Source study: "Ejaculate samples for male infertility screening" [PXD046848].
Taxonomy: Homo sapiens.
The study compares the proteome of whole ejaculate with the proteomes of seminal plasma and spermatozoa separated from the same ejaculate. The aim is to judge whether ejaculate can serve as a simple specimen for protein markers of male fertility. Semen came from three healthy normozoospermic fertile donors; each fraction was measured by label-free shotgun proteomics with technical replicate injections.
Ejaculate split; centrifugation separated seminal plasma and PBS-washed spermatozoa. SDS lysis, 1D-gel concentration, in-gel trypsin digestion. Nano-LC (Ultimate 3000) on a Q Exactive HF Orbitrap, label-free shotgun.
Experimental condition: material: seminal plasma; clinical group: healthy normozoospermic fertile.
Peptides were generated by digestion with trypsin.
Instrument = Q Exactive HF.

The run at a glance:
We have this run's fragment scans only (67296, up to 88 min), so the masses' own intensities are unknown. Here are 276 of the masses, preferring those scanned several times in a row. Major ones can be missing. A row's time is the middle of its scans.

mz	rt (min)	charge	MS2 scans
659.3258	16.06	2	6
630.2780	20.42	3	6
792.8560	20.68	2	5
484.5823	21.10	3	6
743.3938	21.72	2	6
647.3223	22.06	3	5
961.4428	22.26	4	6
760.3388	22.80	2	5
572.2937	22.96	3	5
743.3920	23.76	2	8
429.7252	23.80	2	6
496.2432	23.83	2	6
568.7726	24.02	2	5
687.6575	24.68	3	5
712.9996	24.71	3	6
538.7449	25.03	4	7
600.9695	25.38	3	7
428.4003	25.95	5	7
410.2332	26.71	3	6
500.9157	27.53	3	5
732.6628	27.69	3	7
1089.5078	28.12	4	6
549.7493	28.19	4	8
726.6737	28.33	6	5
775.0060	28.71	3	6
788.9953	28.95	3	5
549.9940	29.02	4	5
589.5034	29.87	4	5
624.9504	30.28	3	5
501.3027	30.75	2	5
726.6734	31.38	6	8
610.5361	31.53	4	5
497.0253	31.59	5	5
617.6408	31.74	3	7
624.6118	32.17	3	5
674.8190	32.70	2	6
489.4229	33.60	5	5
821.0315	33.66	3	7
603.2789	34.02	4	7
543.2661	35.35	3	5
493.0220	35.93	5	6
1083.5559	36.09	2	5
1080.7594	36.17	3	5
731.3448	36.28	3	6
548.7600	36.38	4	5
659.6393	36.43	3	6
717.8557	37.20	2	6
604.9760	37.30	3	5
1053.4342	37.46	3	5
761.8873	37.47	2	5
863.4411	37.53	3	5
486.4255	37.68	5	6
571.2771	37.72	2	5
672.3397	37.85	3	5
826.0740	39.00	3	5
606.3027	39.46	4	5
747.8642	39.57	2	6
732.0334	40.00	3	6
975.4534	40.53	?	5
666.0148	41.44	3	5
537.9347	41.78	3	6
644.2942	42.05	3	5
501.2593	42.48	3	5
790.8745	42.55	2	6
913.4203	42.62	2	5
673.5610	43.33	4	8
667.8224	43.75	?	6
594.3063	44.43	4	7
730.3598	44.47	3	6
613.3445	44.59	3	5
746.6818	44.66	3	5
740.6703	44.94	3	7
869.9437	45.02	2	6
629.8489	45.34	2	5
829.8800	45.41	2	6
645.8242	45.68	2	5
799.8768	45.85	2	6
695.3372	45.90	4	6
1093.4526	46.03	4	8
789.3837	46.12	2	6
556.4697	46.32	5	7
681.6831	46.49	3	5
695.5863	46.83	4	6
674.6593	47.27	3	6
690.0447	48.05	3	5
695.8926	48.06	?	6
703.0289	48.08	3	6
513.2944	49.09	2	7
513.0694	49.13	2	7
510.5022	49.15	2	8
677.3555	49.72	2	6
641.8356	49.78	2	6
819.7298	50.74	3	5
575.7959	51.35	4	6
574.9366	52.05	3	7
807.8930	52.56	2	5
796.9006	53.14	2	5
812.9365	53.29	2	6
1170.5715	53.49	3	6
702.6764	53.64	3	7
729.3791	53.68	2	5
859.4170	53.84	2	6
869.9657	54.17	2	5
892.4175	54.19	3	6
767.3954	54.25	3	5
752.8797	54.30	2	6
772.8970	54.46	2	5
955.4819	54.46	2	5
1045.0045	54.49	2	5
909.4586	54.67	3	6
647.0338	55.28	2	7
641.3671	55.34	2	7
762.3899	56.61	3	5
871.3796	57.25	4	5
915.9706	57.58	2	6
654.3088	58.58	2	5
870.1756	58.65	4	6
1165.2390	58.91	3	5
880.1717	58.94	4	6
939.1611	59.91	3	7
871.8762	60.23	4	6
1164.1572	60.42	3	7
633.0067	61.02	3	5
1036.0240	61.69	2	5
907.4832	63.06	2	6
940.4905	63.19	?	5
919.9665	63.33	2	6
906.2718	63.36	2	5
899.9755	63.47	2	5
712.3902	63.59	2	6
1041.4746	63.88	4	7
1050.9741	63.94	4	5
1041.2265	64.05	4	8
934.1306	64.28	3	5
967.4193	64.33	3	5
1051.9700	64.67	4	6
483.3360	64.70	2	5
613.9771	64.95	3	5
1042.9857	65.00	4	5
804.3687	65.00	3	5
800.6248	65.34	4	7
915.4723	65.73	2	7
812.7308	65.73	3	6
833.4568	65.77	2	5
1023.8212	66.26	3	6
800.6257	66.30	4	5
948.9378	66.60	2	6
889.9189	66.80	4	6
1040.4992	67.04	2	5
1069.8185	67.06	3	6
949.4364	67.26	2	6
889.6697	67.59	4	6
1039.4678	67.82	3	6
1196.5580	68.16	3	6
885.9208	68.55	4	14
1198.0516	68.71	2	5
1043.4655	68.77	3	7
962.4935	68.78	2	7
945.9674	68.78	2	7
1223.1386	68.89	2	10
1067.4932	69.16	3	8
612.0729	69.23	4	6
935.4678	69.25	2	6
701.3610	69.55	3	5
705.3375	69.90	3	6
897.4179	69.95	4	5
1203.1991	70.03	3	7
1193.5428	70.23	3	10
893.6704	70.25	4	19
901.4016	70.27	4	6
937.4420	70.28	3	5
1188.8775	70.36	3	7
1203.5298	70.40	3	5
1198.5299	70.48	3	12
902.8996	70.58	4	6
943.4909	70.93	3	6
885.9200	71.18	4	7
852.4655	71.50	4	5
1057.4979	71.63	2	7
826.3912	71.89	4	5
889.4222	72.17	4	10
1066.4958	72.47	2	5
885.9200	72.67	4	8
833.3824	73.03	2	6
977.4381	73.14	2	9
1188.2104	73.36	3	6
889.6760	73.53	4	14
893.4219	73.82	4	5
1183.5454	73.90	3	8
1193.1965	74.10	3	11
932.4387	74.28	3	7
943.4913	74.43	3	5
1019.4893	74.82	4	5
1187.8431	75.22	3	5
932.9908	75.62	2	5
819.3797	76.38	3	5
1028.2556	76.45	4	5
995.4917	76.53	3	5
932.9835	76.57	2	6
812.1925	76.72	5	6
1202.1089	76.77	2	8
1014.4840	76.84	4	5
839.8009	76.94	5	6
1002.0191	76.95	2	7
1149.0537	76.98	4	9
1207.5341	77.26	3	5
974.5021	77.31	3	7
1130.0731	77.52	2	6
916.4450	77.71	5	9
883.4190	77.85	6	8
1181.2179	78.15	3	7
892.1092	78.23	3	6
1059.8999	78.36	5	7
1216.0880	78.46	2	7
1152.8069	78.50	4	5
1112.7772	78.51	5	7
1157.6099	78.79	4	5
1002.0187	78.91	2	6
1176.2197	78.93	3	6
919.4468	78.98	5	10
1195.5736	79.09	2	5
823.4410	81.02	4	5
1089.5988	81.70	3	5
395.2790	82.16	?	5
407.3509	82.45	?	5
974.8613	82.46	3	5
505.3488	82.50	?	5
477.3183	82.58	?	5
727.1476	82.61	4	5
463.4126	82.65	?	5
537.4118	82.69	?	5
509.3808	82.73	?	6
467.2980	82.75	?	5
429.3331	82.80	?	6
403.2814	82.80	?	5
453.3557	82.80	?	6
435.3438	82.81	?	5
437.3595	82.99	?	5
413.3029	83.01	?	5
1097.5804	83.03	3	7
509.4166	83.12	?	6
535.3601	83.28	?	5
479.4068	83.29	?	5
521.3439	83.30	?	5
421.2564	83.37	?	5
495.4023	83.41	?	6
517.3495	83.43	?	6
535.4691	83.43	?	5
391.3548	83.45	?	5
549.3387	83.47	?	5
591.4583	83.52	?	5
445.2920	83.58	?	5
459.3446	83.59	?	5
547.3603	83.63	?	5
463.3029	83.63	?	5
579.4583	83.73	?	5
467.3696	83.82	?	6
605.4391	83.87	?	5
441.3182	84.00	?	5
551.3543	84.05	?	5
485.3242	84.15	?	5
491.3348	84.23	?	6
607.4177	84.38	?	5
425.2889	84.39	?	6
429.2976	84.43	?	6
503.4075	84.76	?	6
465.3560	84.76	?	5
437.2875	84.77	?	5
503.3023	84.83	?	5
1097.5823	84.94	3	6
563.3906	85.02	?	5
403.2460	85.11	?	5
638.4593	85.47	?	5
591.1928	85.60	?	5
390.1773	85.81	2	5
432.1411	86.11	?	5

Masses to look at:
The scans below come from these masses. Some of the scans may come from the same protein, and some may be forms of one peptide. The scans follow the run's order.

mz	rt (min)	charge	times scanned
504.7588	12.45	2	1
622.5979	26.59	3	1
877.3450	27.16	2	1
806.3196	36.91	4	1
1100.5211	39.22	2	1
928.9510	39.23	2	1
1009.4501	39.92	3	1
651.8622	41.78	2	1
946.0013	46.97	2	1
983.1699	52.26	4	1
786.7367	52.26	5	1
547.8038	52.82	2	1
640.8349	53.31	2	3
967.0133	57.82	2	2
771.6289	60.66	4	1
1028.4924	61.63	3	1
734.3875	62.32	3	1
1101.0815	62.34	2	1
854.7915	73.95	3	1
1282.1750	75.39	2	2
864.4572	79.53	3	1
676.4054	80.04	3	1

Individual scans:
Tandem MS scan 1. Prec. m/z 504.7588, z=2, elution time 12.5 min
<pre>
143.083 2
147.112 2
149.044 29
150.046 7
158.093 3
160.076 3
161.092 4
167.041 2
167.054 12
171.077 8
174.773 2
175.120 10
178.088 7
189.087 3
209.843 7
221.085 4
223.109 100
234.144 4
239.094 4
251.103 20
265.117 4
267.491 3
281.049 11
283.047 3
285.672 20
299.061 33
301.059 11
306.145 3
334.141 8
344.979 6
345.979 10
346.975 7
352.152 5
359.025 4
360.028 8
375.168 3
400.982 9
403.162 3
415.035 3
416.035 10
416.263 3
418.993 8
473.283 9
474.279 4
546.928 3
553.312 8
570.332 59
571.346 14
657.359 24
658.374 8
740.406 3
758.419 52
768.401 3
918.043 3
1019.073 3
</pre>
Interpretation: SYTSPGLQR (0.99)
From: Mucin-6 (MUC6, Q6W4X9)
Assigned peaks: 175.12: y1, 416.26: y3, 473.28: y4, 570.33: y5, 285.67: y5(2+), 657.36: y6, 758.42: y7, 251.10: b2, 352.15: b3, 158.09: y1-NH3, 553.31: y5-NH3, 740.41: y7-H2O, 334.14: b3-H2O, 223.11: a2, 161.09: int TS-CO, 171.08: int TS-H2O, 189.09: int TS, 265.12: int YT

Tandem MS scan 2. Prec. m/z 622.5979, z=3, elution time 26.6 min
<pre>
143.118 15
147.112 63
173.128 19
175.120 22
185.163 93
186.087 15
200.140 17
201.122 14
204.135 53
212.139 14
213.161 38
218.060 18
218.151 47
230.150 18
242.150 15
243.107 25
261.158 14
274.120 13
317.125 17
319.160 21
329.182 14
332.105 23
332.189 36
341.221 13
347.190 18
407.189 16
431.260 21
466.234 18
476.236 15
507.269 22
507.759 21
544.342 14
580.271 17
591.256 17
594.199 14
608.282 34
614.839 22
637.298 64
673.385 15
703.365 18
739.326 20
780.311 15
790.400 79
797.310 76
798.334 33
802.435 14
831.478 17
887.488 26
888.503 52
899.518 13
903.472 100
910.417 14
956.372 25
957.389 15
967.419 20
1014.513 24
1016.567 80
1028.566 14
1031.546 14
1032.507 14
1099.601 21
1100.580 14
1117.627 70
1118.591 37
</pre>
Interpretation: KYMGQMC(cam)GLC(cam)GNFDGK (0.99)
From: Mucin-6 (MUC6, Q6W4X9)
Assigned peaks: 147.11: y1, 204.14: y2, 319.16: y3, 466.23: y4, 580.27: y5, 637.30: y6, 797.31: y7, 910.42: y8, 967.42: y9, 608.28: b5, 739.33: b6, 956.37: b8, 780.31: y7-NH3, 591.26: b5-NH3, 317.13: int MGQ

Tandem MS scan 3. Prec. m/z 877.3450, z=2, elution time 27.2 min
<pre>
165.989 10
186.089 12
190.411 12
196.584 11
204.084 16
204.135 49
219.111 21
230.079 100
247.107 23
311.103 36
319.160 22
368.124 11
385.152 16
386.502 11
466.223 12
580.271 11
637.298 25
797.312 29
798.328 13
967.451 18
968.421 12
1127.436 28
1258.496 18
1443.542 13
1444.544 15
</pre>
Relative to scan 2, this peptide measures about 112.10 Da lighter. The peaks in common include that scan's y2, y3, y4, y5, y6 and y7.
Interpretation: YM(ox)GQMC(cam)GLC(cam)GNFDGK (0.99)
From: Mucin-6 (MUC6, Q6W4X9)
Assigned peaks: 204.14: y2, 319.16: y3, 466.22: y4, 580.27: y5, 637.30: y6, 797.31: y7, 1258.50: y11, 311.10: b2, 368.12: b3, 247.11: b2-CH4SO

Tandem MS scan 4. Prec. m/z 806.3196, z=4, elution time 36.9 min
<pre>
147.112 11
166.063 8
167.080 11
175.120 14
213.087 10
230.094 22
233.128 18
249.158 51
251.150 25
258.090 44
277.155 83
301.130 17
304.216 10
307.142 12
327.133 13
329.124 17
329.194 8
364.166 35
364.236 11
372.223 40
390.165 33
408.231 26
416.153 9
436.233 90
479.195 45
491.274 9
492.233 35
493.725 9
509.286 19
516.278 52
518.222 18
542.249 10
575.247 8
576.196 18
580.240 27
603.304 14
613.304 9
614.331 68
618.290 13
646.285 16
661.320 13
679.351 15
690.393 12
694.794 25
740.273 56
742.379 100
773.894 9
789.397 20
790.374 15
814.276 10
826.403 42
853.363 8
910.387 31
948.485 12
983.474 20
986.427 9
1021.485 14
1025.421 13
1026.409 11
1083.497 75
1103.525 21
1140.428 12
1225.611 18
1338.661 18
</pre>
Interpretation: LYVPYEQGAPC(cam)ASC(cam)PDNC(cam)DDGLC(cam)TN(deam)GC(cam)K (0.90)
From: Cysteine-rich secretory protein 3 (CRISP3, P54108)
Assigned peaks: 147.11: y1, 307.14: y2, 364.17: y3, 479.20: y4, 580.24: y5, 740.27: y6, 853.36: y7, 910.39: y8, 1025.42: y9, 1140.43: y10, 277.16: b2, 1021.49: b9, 249.16: a2, 327.13: int PDN, 390.17: int PYE, 518.22: int PYEQ, 575.25: int PYEQG, 576.20: int PC(cam)ASC(cam), 646.29: int PYEQGA

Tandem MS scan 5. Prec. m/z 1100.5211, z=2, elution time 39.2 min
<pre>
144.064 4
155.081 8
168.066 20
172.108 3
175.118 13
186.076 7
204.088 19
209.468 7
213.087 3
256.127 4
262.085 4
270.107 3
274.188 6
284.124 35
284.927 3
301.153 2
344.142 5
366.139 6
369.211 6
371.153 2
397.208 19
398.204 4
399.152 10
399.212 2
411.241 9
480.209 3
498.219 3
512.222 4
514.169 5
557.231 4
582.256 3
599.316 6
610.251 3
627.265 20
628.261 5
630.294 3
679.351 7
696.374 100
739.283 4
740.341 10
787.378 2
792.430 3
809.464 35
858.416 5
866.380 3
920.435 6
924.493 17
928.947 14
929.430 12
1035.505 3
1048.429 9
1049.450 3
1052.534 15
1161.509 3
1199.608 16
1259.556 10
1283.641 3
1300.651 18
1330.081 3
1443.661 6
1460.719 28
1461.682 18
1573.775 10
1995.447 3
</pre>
Interpretation: LDDPGEIC(cam)TFQDIPSTHVR (0.99)
From: Mucin-6 (MUC6, Q6W4X9)
Assigned peaks: 175.12: y1, 274.19: y2, 411.24: y3, 599.32: y5, 696.37: y6, 809.46: y7, 924.49: y8, 1052.53: y9, 1199.61: y10, 1300.65: y11, 1460.72: y12, 1573.78: y13, 787.38: y13(2+), 928.95: y16(2+), 344.14: b3, 498.22: b5, 627.27: b6, 740.34: b7, 679.35: y6-NH3, 792.43: y7-NH3, 1035.51: y9-NH3, 1283.64: y11-NH3, 1443.66: y12-NH3, 920.44: y16-NH3(2+), 480.21: b5-H2O, 155.08: int PG, 213.09: int DP, 262.09: int C(cam)T, 270.11: int DPG, 284.12: int PGE, 397.21: int PGEI

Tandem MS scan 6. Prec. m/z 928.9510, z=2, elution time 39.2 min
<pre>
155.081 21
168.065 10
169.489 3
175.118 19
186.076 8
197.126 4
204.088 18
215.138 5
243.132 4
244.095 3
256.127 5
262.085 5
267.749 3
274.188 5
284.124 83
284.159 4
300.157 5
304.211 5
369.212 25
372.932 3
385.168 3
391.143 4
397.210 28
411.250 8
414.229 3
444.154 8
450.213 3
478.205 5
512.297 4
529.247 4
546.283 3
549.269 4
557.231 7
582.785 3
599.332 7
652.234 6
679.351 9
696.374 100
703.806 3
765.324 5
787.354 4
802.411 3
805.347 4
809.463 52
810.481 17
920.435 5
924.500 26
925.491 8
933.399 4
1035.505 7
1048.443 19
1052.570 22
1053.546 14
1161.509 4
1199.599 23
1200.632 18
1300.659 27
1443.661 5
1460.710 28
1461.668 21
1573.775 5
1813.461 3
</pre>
Relative to scan 5, this peptide measures about 343.14 Da lighter. Recurring here: that scan's y3, y6, y7, y8, y10, y11, y12 and y13. Moved by the same mass: scan 5's b5 to 155.08 (b2 here), b6 to 284.12 (b3 here), b7 to 397.21 (b4 here).
Interpretation: PGEIC(cam)TFQDIPSTHVR (0.99)
From: Mucin-6 (MUC6, Q6W4X9)
Assigned peaks: 175.12: y1, 274.19: y2, 411.25: y3, 512.30: y4, 599.33: y5, 696.37: y6, 809.46: y7, 924.50: y8, 1199.60: y10, 1300.66: y11, 1460.71: y12, 1573.78: y13, 155.08: b2, 284.12: b3, 397.21: b4, 557.23: b5, 805.35: b7, 933.40: b8, 1048.44: b9, 1161.51: b10, 679.35: y6-NH3, 1035.51: y9-NH3, 1443.66: y12-NH3, 787.35: b7-H2O, 256.13: a3, 369.21: a4, 529.25: a5, 920.44: precursor-NH3(2+), 215.14: int EI-CO, 243.13: int EI, 244.10: int QD, 262.09: int C(cam)T, 300.16: int GEI

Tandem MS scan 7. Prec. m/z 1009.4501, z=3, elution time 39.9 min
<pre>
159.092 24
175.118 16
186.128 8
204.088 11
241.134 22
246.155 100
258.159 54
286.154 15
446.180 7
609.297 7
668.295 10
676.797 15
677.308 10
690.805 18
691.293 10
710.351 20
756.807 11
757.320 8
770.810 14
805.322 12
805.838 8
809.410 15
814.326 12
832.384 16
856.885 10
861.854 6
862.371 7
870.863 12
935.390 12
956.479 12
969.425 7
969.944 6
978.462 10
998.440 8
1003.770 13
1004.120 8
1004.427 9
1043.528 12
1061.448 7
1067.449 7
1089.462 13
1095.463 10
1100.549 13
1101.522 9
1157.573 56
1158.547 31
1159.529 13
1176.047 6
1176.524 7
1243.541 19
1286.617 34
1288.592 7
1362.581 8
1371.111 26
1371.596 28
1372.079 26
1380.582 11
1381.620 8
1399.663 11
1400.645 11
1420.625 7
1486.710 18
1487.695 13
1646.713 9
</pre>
Interpretation: WVC(cam)TERPC(cam)PGHC(cam)SLEGGSFVTTFDAR (0.99)
From: Mucin-6 (MUC6, Q6W4X9)
Assigned peaks: 175.12: y1, 246.16: y2, 609.30: y5, 710.35: y6, 809.41: y7, 956.48: y8, 1043.53: y9, 1100.55: y10, 1157.57: y11, 1286.62: y12, 1399.66: y13, 1486.71: y14, 969.43: y18(2+), 1176.05: y21(2+), 1371.11: y24(2+), 1420.63: y25(2+), 286.15: b2, 446.18: b3, 832.38: b6, 1089.46: b8, 1243.54: b10, 1380.58: b11, 690.81: b11(2+), 770.81: b12(2+), 814.33: b13(2+), 870.86: b14(2+), 935.39: b15(2+), 1362.58: b11-H2O, 805.32: b13-H2O(2+), 861.85: b14-H2O(2+), 862.37: b14-NH3(2+), 258.16: a2, 1003.77: precursor-NH3(3+), 159.09: Imm-W

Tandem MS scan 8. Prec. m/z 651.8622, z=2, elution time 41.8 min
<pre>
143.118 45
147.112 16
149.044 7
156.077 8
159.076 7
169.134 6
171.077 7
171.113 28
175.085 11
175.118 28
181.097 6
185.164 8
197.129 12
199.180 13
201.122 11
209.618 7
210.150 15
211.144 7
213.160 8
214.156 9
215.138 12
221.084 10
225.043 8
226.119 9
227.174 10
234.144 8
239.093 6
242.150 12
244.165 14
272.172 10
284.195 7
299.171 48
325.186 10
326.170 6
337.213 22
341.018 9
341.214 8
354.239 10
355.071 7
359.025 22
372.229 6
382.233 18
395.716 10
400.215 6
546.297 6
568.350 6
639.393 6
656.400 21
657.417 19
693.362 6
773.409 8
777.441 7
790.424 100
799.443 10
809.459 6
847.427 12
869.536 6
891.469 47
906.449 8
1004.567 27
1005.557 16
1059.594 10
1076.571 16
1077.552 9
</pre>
Interpretation: GLQITPFGQSVR (0.99)
From: Mucin-6 (MUC6, Q6W4X9)
Assigned peaks: 175.12: y1, 546.30: y5, 693.36: y6, 790.42: y7, 395.72: y7(2+), 891.47: y8, 1004.57: y9, 171.11: b2, 299.17: b3, 773.41: y7-NH3, 143.12: a2

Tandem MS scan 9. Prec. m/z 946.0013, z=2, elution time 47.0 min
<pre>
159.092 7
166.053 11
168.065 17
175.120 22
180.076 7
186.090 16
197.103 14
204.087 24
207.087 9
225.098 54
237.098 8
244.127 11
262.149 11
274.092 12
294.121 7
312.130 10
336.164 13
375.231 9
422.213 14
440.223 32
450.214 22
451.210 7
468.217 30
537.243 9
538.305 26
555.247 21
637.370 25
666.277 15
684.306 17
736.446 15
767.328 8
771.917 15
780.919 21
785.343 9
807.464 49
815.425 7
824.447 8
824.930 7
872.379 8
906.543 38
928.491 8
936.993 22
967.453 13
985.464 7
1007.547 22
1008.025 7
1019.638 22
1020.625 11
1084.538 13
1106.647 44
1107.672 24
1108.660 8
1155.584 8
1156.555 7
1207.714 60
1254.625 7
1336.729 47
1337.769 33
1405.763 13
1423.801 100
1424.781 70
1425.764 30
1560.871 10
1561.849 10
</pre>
Interpretation: SGVSHSETSLVAVVYLSR (0.99)
From: Mucin-6 (MUC6, Q6W4X9)
Assigned peaks: 175.12: y1, 262.15: y2, 375.23: y3, 538.31: y4, 637.37: y5, 736.45: y6, 807.46: y7, 906.54: y8, 1019.64: y9, 1106.65: y10, 1207.71: y11, 1336.73: y12, 1423.80: y13, 780.92: y14(2+), 824.45: y15(2+), 244.13: b3, 468.22: b5, 555.25: b6, 684.31: b7, 785.34: b8, 872.38: b9, 985.46: b10, 1084.54: b11, 1155.58: b12, 1254.63: b13, 815.43: b16(2+), 1405.76: y13-H2O, 771.92: y14-H2O(2+), 450.21: b5-H2O, 537.24: b6-H2O, 666.28: b7-H2O, 767.33: b8-H2O, 967.45: b10-H2O, 936.99: precursor-H2O(2+), 197.10: int SH-CO, 207.09: int SH-H2O, 225.10: int SH, 294.12: int SHS-H2O, 312.13: int SHS

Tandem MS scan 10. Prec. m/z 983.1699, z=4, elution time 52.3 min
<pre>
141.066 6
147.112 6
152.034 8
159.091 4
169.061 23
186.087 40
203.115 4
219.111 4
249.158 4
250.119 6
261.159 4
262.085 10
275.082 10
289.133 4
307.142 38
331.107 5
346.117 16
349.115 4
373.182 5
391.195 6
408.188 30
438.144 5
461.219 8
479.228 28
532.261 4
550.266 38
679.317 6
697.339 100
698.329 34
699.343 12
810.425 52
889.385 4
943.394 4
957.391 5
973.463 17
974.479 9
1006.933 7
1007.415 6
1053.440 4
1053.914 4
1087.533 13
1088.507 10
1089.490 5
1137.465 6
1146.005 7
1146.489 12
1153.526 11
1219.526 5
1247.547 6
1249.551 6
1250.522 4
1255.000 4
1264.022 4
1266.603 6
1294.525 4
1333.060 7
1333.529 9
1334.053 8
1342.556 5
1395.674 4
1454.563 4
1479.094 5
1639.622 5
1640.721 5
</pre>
Interpretation: GQC(cam)STWGAGHFSTFDHHVYDFSGTC(cam)NYIFAATC(cam)K (0.90)
From: Mucin-6 (MUC6, Q6W4X9)
Assigned peaks: 147.11: y1, 307.14: y2, 408.19: y3, 479.23: y4, 550.27: y5, 697.34: y6, 810.43: y7, 973.46: y8, 1087.53: y9, 1247.55: y10, 1146.01: y19(2+), 186.09: b2, 346.12: b3, 957.39: b17(2+), 1006.93: b18(2+), 1219.53: b21(2+), 1479.09: b26(2+), 289.13: y2-H2O, 461.22: y4-H2O, 532.26: y5-H2O, 679.32: y6-H2O, 169.06: b2-NH3, 1137.47: b20-NH3(2+), 1333.06: b24-H2O(2+), 1333.53: b24-NH3(2+), 219.11: int FA, 261.16: int IF, 262.09: int TC(cam), 275.08: int C(cam)N, 331.11: int C(cam)ST-H2O, 349.12: int C(cam)ST, 391.20: int NYI, 438.14: int C(cam)NY, 159.09: Imm-W

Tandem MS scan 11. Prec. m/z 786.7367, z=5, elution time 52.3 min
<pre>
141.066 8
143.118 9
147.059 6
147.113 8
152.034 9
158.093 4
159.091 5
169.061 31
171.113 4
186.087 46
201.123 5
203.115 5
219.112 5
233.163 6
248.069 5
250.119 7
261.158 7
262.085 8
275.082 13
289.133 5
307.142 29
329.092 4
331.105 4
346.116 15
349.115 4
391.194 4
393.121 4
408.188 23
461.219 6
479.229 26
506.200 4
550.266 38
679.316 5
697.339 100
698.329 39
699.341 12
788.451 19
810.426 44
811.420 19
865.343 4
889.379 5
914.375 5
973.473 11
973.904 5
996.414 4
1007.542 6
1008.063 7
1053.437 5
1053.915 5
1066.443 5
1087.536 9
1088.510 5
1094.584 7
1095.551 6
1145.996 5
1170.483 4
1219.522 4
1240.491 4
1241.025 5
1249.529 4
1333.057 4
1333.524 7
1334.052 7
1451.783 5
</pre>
The same neutral mass as scan 10, in a different charge state and at about the same time. Shared peaks include scan 10's y3, y4, y5, y6, y7, y8, y9 and y19(2+).
Interpretation: GQC(cam)STWGAGHFSTFDHHVYDFSGTC(cam)NYIFAATC(cam)K (0.90)
From: Mucin-6 (MUC6, Q6W4X9)
Assigned peaks: 147.11: y1, 307.14: y2, 408.19: y3, 479.23: y4, 550.27: y5, 697.34: y6, 810.43: y7, 973.47: y8, 1087.54: y9, 1146.00: y19(2+), 186.09: b2, 346.12: b3, 1219.52: b21(2+), 289.13: y2-H2O, 461.22: y4-H2O, 679.32: y6-H2O, 169.06: b2-NH3, 329.09: b3-NH3, 1333.06: b24-H2O(2+), 1333.52: b24-NH3(2+), 158.09: a2, 219.11: int FA, 233.16: int IF-CO, 248.07: int C(cam)S, 261.16: int IF, 262.09: int TC(cam), 275.08: int C(cam)N, 331.11: int C(cam)ST-H2O, 349.12: int C(cam)ST, 391.19: int NYI, 159.09: Imm-W

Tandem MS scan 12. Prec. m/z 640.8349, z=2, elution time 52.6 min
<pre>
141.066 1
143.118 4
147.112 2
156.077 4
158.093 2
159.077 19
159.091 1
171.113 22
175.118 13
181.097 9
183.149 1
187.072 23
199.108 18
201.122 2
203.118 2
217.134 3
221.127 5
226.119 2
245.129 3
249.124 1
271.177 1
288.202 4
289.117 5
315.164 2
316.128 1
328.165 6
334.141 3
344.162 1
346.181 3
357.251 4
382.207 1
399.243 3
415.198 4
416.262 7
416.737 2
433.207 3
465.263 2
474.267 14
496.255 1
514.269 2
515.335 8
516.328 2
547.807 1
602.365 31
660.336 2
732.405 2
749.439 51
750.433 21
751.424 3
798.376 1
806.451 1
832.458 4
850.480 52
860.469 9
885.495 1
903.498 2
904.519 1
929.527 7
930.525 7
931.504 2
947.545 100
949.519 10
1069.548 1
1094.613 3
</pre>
Interpretation: DAFPTFSVQLR (0.99)
From: Mucin-6 (MUC6, Q6W4X9)
Assigned peaks: 175.12: y1, 288.20: y2, 416.26: y3, 515.34: y4, 602.37: y5, 749.44: y6, 850.48: y7, 947.55: y8, 474.27: y8(2+), 1094.61: y9, 547.81: y9(2+), 187.07: b2, 334.14: b3, 158.09: y1-NH3, 271.18: y2-NH3, 399.24: y3-NH3, 732.41: y6-NH3, 832.46: y7-H2O, 416.74: y7-H2O(2+), 929.53: y8-H2O, 930.53: y8-NH3, 465.26: y8-H2O(2+), 316.13: b3-H2O, 159.08: a2, 171.11: int PT-CO, 181.10: int PT-H2O, 199.11: int PT, 217.13: int FP-CO, 245.13: int FP, 249.12: int TF, 328.17: int FPT-H2O, 346.18: int FPT, 660.34: int PTFSVQ

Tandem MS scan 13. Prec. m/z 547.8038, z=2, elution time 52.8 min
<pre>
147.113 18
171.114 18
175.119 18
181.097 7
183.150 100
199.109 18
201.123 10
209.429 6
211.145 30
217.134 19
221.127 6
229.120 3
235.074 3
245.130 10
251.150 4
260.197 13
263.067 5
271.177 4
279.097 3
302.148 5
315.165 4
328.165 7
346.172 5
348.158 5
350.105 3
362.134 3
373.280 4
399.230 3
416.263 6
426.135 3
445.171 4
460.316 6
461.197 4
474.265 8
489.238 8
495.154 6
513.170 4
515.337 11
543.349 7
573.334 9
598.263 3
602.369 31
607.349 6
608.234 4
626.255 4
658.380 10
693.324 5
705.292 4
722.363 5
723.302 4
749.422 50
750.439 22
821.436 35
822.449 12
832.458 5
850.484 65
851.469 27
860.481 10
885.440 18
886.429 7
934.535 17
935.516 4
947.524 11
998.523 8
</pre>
Relative to scan 12, this peptide measures about 186.06 Da lighter. Recurring here: scan 12's y1, y3, y4, y5, y6, y7, y8 and y8(2+).
Interpretation: FPTFSVQLR (0.99)
From: Mucin-6 (MUC6, Q6W4X9)
Assigned peaks: 175.12: y1, 416.26: y3, 515.34: y4, 602.37: y5, 749.42: y6, 850.48: y7, 947.52: y8, 474.27: y8(2+), 245.13: b2, 346.17: b3, 271.18: y2-NH3, 399.23: y3-NH3, 832.46: y7-H2O, 328.17: b3-H2O, 217.13: a2, 315.17: int SVQ

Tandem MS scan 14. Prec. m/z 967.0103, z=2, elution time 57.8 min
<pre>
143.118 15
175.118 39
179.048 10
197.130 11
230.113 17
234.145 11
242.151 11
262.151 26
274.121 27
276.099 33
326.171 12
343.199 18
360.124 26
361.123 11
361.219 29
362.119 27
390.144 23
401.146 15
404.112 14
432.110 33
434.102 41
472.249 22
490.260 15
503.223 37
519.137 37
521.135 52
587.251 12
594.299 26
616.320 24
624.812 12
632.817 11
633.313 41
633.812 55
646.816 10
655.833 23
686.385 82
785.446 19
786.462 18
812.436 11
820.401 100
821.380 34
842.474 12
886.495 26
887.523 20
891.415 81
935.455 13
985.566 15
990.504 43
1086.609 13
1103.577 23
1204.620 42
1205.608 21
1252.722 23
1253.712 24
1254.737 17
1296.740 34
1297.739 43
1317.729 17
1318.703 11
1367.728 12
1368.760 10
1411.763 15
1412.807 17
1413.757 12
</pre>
Interpretation: IC(cam)TQLLTLVAPEC(pam)SVSK (0.70)
From: Mucin-6 (MUC6, Q6W4X9), if the peptide is right
Assigned peaks: 234.15: y2, 594.30: y5, 820.40: y7, 891.42: y8, 990.50: y9, 1103.58: y10, 1204.62: y11, 1317.73: y12, 274.12: b2, 503.22: b4, 616.32: b5, 1412.81: y13-H2O, 1413.76: y13-NH3, 812.44: b7-H2O, 343.20: int TQL, 390.14: int C(cam)TQ, 401.15: int PEC(pam), 587.25: int PEC(pam)SV

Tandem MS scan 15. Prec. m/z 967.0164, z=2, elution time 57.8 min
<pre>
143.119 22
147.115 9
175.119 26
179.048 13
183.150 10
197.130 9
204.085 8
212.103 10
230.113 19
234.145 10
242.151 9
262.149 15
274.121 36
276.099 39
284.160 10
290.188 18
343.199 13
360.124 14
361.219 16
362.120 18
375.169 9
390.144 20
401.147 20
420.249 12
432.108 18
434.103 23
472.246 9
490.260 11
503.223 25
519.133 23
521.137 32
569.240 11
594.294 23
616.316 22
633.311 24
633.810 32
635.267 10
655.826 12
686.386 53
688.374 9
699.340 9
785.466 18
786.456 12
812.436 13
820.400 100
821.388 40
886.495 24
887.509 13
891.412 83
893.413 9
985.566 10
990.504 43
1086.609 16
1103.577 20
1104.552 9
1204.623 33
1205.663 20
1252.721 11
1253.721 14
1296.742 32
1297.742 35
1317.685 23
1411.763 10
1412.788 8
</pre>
Interpretation: IC(cam)TQLLTLVAPEC(pam)SVSK (0.75)
From: Mucin-6 (MUC6, Q6W4X9), if the peptide is right
Assigned peaks: 147.12: y1, 234.15: y2, 420.25: y4, 594.29: y5, 820.40: y7, 891.41: y8, 990.50: y9, 1103.58: y10, 1204.62: y11, 1317.69: y12, 274.12: b2, 375.17: b3, 503.22: b4, 616.32: b5, 1412.79: y13-H2O, 812.44: b7-H2O, 343.20: int TQL, 390.14: int C(cam)TQ, 401.15: int PEC(pam)

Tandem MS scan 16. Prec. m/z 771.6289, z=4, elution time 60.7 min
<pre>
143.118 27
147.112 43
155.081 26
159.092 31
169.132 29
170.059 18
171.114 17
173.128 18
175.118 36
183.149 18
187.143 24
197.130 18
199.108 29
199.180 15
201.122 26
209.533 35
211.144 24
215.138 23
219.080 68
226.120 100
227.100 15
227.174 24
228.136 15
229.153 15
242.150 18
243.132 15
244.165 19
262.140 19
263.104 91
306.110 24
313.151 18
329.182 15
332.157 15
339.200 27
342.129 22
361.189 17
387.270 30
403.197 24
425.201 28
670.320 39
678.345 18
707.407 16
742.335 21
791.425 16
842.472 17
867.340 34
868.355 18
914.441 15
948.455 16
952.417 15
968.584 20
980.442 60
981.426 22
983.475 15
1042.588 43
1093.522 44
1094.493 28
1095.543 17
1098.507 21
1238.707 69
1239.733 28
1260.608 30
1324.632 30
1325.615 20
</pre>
Interpretation: FHGTC(cam)TYILLQSPQLPEDGALM(ox)AVYDK (0.90)
From: Mucin-6 (MUC6, Q6W4X9)
Assigned peaks: 147.11: y1, 262.14: y2, 425.20: y3, 742.34: y6, 983.48: y9, 1098.51: y10, 1324.63: y12, 867.34: b7, 980.44: b8, 1093.52: b9, 678.35: y6-CH4SO, 791.43: y7-CH4SO, 1260.61: y12-CH4SO

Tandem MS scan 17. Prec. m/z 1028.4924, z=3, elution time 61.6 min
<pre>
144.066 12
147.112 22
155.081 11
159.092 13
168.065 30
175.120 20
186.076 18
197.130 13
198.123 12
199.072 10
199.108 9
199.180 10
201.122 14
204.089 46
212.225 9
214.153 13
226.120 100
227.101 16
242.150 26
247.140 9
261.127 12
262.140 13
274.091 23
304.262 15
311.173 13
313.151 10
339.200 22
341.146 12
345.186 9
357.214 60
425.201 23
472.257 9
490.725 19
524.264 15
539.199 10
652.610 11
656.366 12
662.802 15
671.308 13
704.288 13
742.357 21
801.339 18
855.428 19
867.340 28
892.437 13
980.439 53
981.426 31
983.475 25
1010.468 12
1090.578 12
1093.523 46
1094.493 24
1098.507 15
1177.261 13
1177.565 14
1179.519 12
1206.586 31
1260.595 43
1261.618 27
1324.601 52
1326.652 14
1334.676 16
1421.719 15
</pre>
The same neutral mass as scan 16, at another charge. Recurring here: that scan's b7, b8, b9, y1, y2, y3, y9 and y10.
Interpretation: FHGTC(cam)TYILLQSPQLPEDGALM(ox)AVYDK (0.90)
From: Mucin-6 (MUC6, Q6W4X9)
Assigned peaks: 147.11: y1, 262.14: y2, 425.20: y3, 524.26: y4, 742.36: y6, 855.43: y7, 983.48: y9, 1098.51: y10, 1324.60: y12, 662.80: y12(2+), 704.29: b6, 867.34: b7, 980.44: b8, 490.73: b8(2+), 1093.52: b9, 1206.59: b10, 1334.68: b11, 242.15: int GAL, 313.15: int QSP, 339.20: int PQL

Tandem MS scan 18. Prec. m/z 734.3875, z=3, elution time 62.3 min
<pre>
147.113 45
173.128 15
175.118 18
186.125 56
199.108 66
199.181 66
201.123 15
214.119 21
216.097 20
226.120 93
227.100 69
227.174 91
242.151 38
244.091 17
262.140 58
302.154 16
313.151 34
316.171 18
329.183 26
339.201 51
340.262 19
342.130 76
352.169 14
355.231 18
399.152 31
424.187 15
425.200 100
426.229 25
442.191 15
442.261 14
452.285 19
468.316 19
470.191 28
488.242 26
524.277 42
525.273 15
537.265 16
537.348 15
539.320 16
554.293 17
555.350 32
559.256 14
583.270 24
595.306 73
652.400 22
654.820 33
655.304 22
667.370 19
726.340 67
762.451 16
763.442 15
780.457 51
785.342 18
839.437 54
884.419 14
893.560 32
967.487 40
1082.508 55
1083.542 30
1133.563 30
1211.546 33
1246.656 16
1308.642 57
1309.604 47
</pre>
Compared with scan 17, the neutral mass is about 882.31 Da lighter. Shared peaks include scan 17's y1, y2, y3 and y4.
Interpretation: ILLQSPQLPEDGALMAVYDK (0.99)
From: Mucin-6 (MUC6, Q6W4X9)
Assigned peaks: 147.11: y1, 262.14: y2, 425.20: y3, 524.28: y4, 595.31: y5, 726.34: y6, 839.44: y7, 967.49: y9, 1082.51: y10, 1211.55: y11, 654.82: y12(2+), 227.17: b2, 340.26: b3, 468.32: b4, 555.35: b5, 652.40: b6, 780.46: b7, 893.56: b8, 537.35: b5-H2O, 762.45: b7-H2O, 763.44: b7-NH3, 199.18: a2, 199.11: int PE-CO, 216.10: int QS, 226.12: int PQ, 227.10: int PE, 242.15: int LQ, 244.09: int DGA, 302.15: int MAV, 313.15: int QSP, 316.17: int ALM, 329.18: int LQS, 339.20: int PQL, 342.13: int PED, 355.23: int LLQ, 399.15: int PEDG, 442.26: int LLQS, 583.27: int PEDGAL

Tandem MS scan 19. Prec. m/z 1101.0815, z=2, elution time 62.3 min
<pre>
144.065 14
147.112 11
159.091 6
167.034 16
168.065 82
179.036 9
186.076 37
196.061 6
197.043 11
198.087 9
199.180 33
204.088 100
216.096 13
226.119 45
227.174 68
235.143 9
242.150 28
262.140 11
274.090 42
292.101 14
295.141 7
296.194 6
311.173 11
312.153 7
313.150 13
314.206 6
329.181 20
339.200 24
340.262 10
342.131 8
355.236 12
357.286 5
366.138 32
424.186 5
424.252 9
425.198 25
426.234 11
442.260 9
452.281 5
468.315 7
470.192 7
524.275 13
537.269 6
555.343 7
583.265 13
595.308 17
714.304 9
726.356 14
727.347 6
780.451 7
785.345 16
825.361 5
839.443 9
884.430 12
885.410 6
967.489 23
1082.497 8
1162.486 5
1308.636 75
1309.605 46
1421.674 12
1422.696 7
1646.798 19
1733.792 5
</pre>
Same neutral mass as scan 18, at another charge and at about the same time. Shared peaks include scan 18's y1, y2, y3, y4, y5, y6, y7 and y9.
Interpretation: ILLQSPQLPEDGALMAVYDK (0.99)
From: Mucin-6 (MUC6, Q6W4X9)
Assigned peaks: 147.11: y1, 262.14: y2, 425.20: y3, 524.28: y4, 595.31: y5, 726.36: y6, 839.44: y7, 967.49: y9, 1308.64: y12, 1421.67: y13, 1646.80: y15, 227.17: b2, 340.26: b3, 468.32: b4, 555.34: b5, 780.45: b7, 199.18: a2, 242.15: int GAL, 295.14: int QSP-H2O, 311.17: int LQS-H2O, 313.15: int QSP, 329.18: int LQS, 339.20: int PQL, 342.13: int PED, 426.23: int LQSP

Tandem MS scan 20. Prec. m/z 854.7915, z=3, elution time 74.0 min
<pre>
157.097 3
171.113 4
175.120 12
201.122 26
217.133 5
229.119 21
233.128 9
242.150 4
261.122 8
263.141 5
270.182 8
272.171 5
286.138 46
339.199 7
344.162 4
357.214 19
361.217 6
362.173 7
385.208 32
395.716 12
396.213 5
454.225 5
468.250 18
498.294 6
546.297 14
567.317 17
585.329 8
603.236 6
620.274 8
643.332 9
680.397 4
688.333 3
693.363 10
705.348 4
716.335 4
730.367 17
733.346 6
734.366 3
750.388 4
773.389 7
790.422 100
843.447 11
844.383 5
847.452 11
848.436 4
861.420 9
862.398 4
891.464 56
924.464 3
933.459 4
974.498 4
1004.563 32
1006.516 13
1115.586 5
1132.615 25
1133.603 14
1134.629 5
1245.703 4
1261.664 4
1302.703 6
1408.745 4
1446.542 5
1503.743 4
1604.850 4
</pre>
Against scan 8, the neutral mass is about 1259.64 Da heavier. Shared peaks include that scan's y1, y5, y6, y7, y7(2+), y8 and y9.
Interpretation: DIGVISLPYTSNGLQITPFGQSVR (0.99)
From: Mucin-6 (MUC6, Q6W4X9)
Assigned peaks: 175.12: y1, 361.22: y3, 546.30: y5, 693.36: y6, 790.42: y7, 395.72: y7(2+), 891.46: y8, 1004.56: y9, 1132.62: y10, 1245.70: y11, 1302.70: y12, 1604.85: y15, 229.12: b2, 286.14: b3, 385.21: b4, 498.29: b5, 585.33: b6, 773.39: y7-NH3, 1115.59: y10-NH3, 924.46: y17-NH3(2+), 567.32: b6-H2O, 680.40: b7-H2O, 201.12: a2, 357.21: a4, 157.10: int GV, 171.11: int IG, 233.13: int PY-CO, 242.15: int LQ, 261.12: int PY, 270.18: int IGV, 344.16: int PYT-H2O, 362.17: int PYT

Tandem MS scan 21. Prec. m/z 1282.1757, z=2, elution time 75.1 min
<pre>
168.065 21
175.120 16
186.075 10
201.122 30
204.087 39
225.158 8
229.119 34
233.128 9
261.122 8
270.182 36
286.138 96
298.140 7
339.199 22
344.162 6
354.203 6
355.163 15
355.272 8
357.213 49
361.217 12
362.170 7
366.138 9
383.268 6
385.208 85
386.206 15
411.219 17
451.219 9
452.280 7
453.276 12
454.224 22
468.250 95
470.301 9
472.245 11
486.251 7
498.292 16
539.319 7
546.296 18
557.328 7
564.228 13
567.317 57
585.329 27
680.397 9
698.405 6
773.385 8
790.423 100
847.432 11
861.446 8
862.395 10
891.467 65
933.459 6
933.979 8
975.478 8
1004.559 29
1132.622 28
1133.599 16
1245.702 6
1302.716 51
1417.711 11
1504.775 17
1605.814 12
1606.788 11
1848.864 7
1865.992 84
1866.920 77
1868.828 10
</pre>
Compared with scan 20, this peptide measures about 0.98 Da heavier. The peaks in common include that scan's y3, y5, y7, y8, y9, y10, y11 and y12. Moved by the same mass: scan 20's y15 to 1605.81.
Interpretation: DIGVISLPYTSN(deam)GLQITPFGQSVR (0.98)
From: Mucin-6 (MUC6, Q6W4X9)
Assigned peaks: 175.12: y1, 361.22: y3, 546.30: y5, 790.42: y7, 891.47: y8, 1004.56: y9, 1132.62: y10, 1245.70: y11, 1302.72: y12, 1504.78: y14, 1605.81: y15, 933.46: y17(2+), 229.12: b2, 286.14: b3, 385.21: b4, 498.29: b5, 585.33: b6, 698.41: b7, 472.25: y4-NH3, 773.39: y7-NH3, 567.32: b6-H2O, 680.40: b7-H2O, 201.12: a2, 357.21: a4, 470.30: a5, 557.33: a6, 233.13: int PY-CO, 261.12: int PY, 270.18: int IGV, 344.16: int PYT-H2O, 362.17: int PYT, 383.27: int IGVI, 564.23: int PYTSN(deam)

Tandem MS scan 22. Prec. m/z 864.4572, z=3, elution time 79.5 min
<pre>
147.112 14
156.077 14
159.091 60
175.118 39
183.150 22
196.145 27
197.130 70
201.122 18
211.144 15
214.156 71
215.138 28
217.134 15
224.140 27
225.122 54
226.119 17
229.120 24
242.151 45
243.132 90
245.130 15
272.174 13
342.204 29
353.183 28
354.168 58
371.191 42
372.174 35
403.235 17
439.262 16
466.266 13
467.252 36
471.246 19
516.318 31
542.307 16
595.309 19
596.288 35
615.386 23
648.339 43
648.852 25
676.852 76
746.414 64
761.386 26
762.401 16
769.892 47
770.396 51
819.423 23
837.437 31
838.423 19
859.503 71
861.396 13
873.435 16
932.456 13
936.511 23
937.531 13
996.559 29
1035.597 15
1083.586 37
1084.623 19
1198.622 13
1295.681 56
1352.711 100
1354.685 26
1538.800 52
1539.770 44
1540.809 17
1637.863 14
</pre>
Interpretation: QLELELEVVWGPDSHLMVLVER (0.99)
From: Mucin-6 (MUC6, Q6W4X9)
Assigned peaks: 175.12: y1, 403.24: y3, 516.32: y4, 615.39: y5, 746.41: y6, 859.50: y7, 996.56: y8, 1083.59: y9, 542.31: y9(2+), 1198.62: y10, 1295.68: y11, 648.34: y11(2+), 1352.71: y12, 676.85: y12(2+), 1538.80: y13, 769.89: y13(2+), 1637.86: y14, 819.42: y14(2+), 242.15: b2, 371.19: b3, 761.39: y13-NH3(2+), 224.14: b2-H2O, 225.12: b2-NH3, 353.18: b3-H2O, 354.17: b3-NH3, 466.27: b4-H2O, 467.25: b4-NH3, 595.31: b5-H2O, 596.29: b5-NH3, 837.44: b7-H2O, 838.42: b7-NH3, 936.51: b8-H2O, 214.16: a2, 201.12: int EV-CO, 215.14: int LE-CO, 229.12: int EV, 243.13: int LE, 245.13: int LM, 342.20: int LEV, 372.17: int ELE, 471.25: int ELEV, 159.09: Imm-W, 770.40: y13(2+)+i

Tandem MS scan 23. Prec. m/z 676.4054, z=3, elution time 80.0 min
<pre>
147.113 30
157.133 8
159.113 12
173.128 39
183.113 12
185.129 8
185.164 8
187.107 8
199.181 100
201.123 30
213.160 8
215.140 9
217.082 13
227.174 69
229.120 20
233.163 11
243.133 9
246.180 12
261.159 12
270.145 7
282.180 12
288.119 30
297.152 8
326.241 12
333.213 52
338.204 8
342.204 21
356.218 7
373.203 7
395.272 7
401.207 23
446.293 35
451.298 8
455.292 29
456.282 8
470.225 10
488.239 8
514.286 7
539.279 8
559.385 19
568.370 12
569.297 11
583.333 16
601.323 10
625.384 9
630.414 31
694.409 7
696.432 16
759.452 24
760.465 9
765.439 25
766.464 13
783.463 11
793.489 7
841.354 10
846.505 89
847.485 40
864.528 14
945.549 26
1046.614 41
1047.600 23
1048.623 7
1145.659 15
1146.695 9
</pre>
Interpretation: IIVELGASVVTVSEAIISVK (0.99)
From: Mucin-6 (MUC6, Q6W4X9)
Assigned peaks: 147.11: y1, 246.18: y2, 333.21: y3, 446.29: y4, 559.39: y5, 630.41: y6, 759.45: y7, 846.51: y8, 945.55: y9, 1046.61: y10, 1145.66: y11, 227.17: b2, 326.24: b3, 455.29: b4, 568.37: b5, 625.38: b6, 696.43: b7, 783.46: b8, 215.14: y4-NH3(2+), 765.44: b8-H2O, 864.53: b9-H2O, 199.18: a2, 157.13: int AI-CO, 159.11: int SV-CO, 173.13: int VT-CO, 183.11: int VT-H2O, 185.13: int AI, 185.16: int IV-CO, 187.11: int SV, 201.12: int VT, 213.16: int IV, 217.08: int SE, 229.12: int VE, 243.13: int EL, 288.12: int SEA, 342.20: int IVE

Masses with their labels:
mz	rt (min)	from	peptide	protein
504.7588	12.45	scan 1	SYTSPGLQR	MUC6
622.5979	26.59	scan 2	KYMGQMC(cam)GLC(cam)GNFDGK	MUC6
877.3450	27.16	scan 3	YM(ox)GQMC(cam)GLC(cam)GNFDGK	MUC6
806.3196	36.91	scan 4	LYVPYEQGAPC(cam)ASC(cam)PDNC(cam)DDGLC(cam)TN(deam)GC(cam)K	CRISP3
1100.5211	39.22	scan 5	LDDPGEIC(cam)TFQDIPSTHVR	MUC6
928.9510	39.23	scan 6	PGEIC(cam)TFQDIPSTHVR	MUC6
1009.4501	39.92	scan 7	WVC(cam)TERPC(cam)PGHC(cam)SLEGGSFVTTFDAR	MUC6
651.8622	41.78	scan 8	GLQITPFGQSVR	MUC6
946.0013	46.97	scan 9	SGVSHSETSLVAVVYLSR	MUC6
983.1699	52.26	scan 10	GQC(cam)STWGAGHFSTFDHHVYDFSGTC(cam)NYIFAATC(cam)K	MUC6
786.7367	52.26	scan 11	GQC(cam)STWGAGHFSTFDHHVYDFSGTC(cam)NYIFAATC(cam)K	MUC6
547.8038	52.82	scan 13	FPTFSVQLR	MUC6
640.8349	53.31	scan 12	DAFPTFSVQLR	MUC6
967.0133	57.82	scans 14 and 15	IC(cam)TQLLTLVAPEC(pam)SVSK (uncertain)	MUC6, if the peptide is right
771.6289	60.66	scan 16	FHGTC(cam)TYILLQSPQLPEDGALM(ox)AVYDK	MUC6
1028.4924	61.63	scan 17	FHGTC(cam)TYILLQSPQLPEDGALM(ox)AVYDK	MUC6
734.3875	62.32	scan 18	ILLQSPQLPEDGALMAVYDK	MUC6
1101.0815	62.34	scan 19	ILLQSPQLPEDGALMAVYDK	MUC6
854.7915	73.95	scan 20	DIGVISLPYTSNGLQITPFGQSVR	MUC6
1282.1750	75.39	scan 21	DIGVISLPYTSN(deam)GLQITPFGQSVR	MUC6
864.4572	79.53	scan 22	QLELELEVVWGPDSHLMVLVER	MUC6
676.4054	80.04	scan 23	IIVELGASVVTVSEAIISVK	MUC6

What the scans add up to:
- Scans 1, 2, 3, 5, 6, 7, 8, 9, 10, 11, 12, 13, 16, 17, 18, 19, 20, 21, 22 and 23: 16 peptides of Mucin-6 (MUC6, Q6W4X9). These scans cover residues 23-31, 43-87, 97-140, 145-182, 206-224, 386-411 and 415-459 of its 2439 residues. Scans 14 and 15 may belong here too.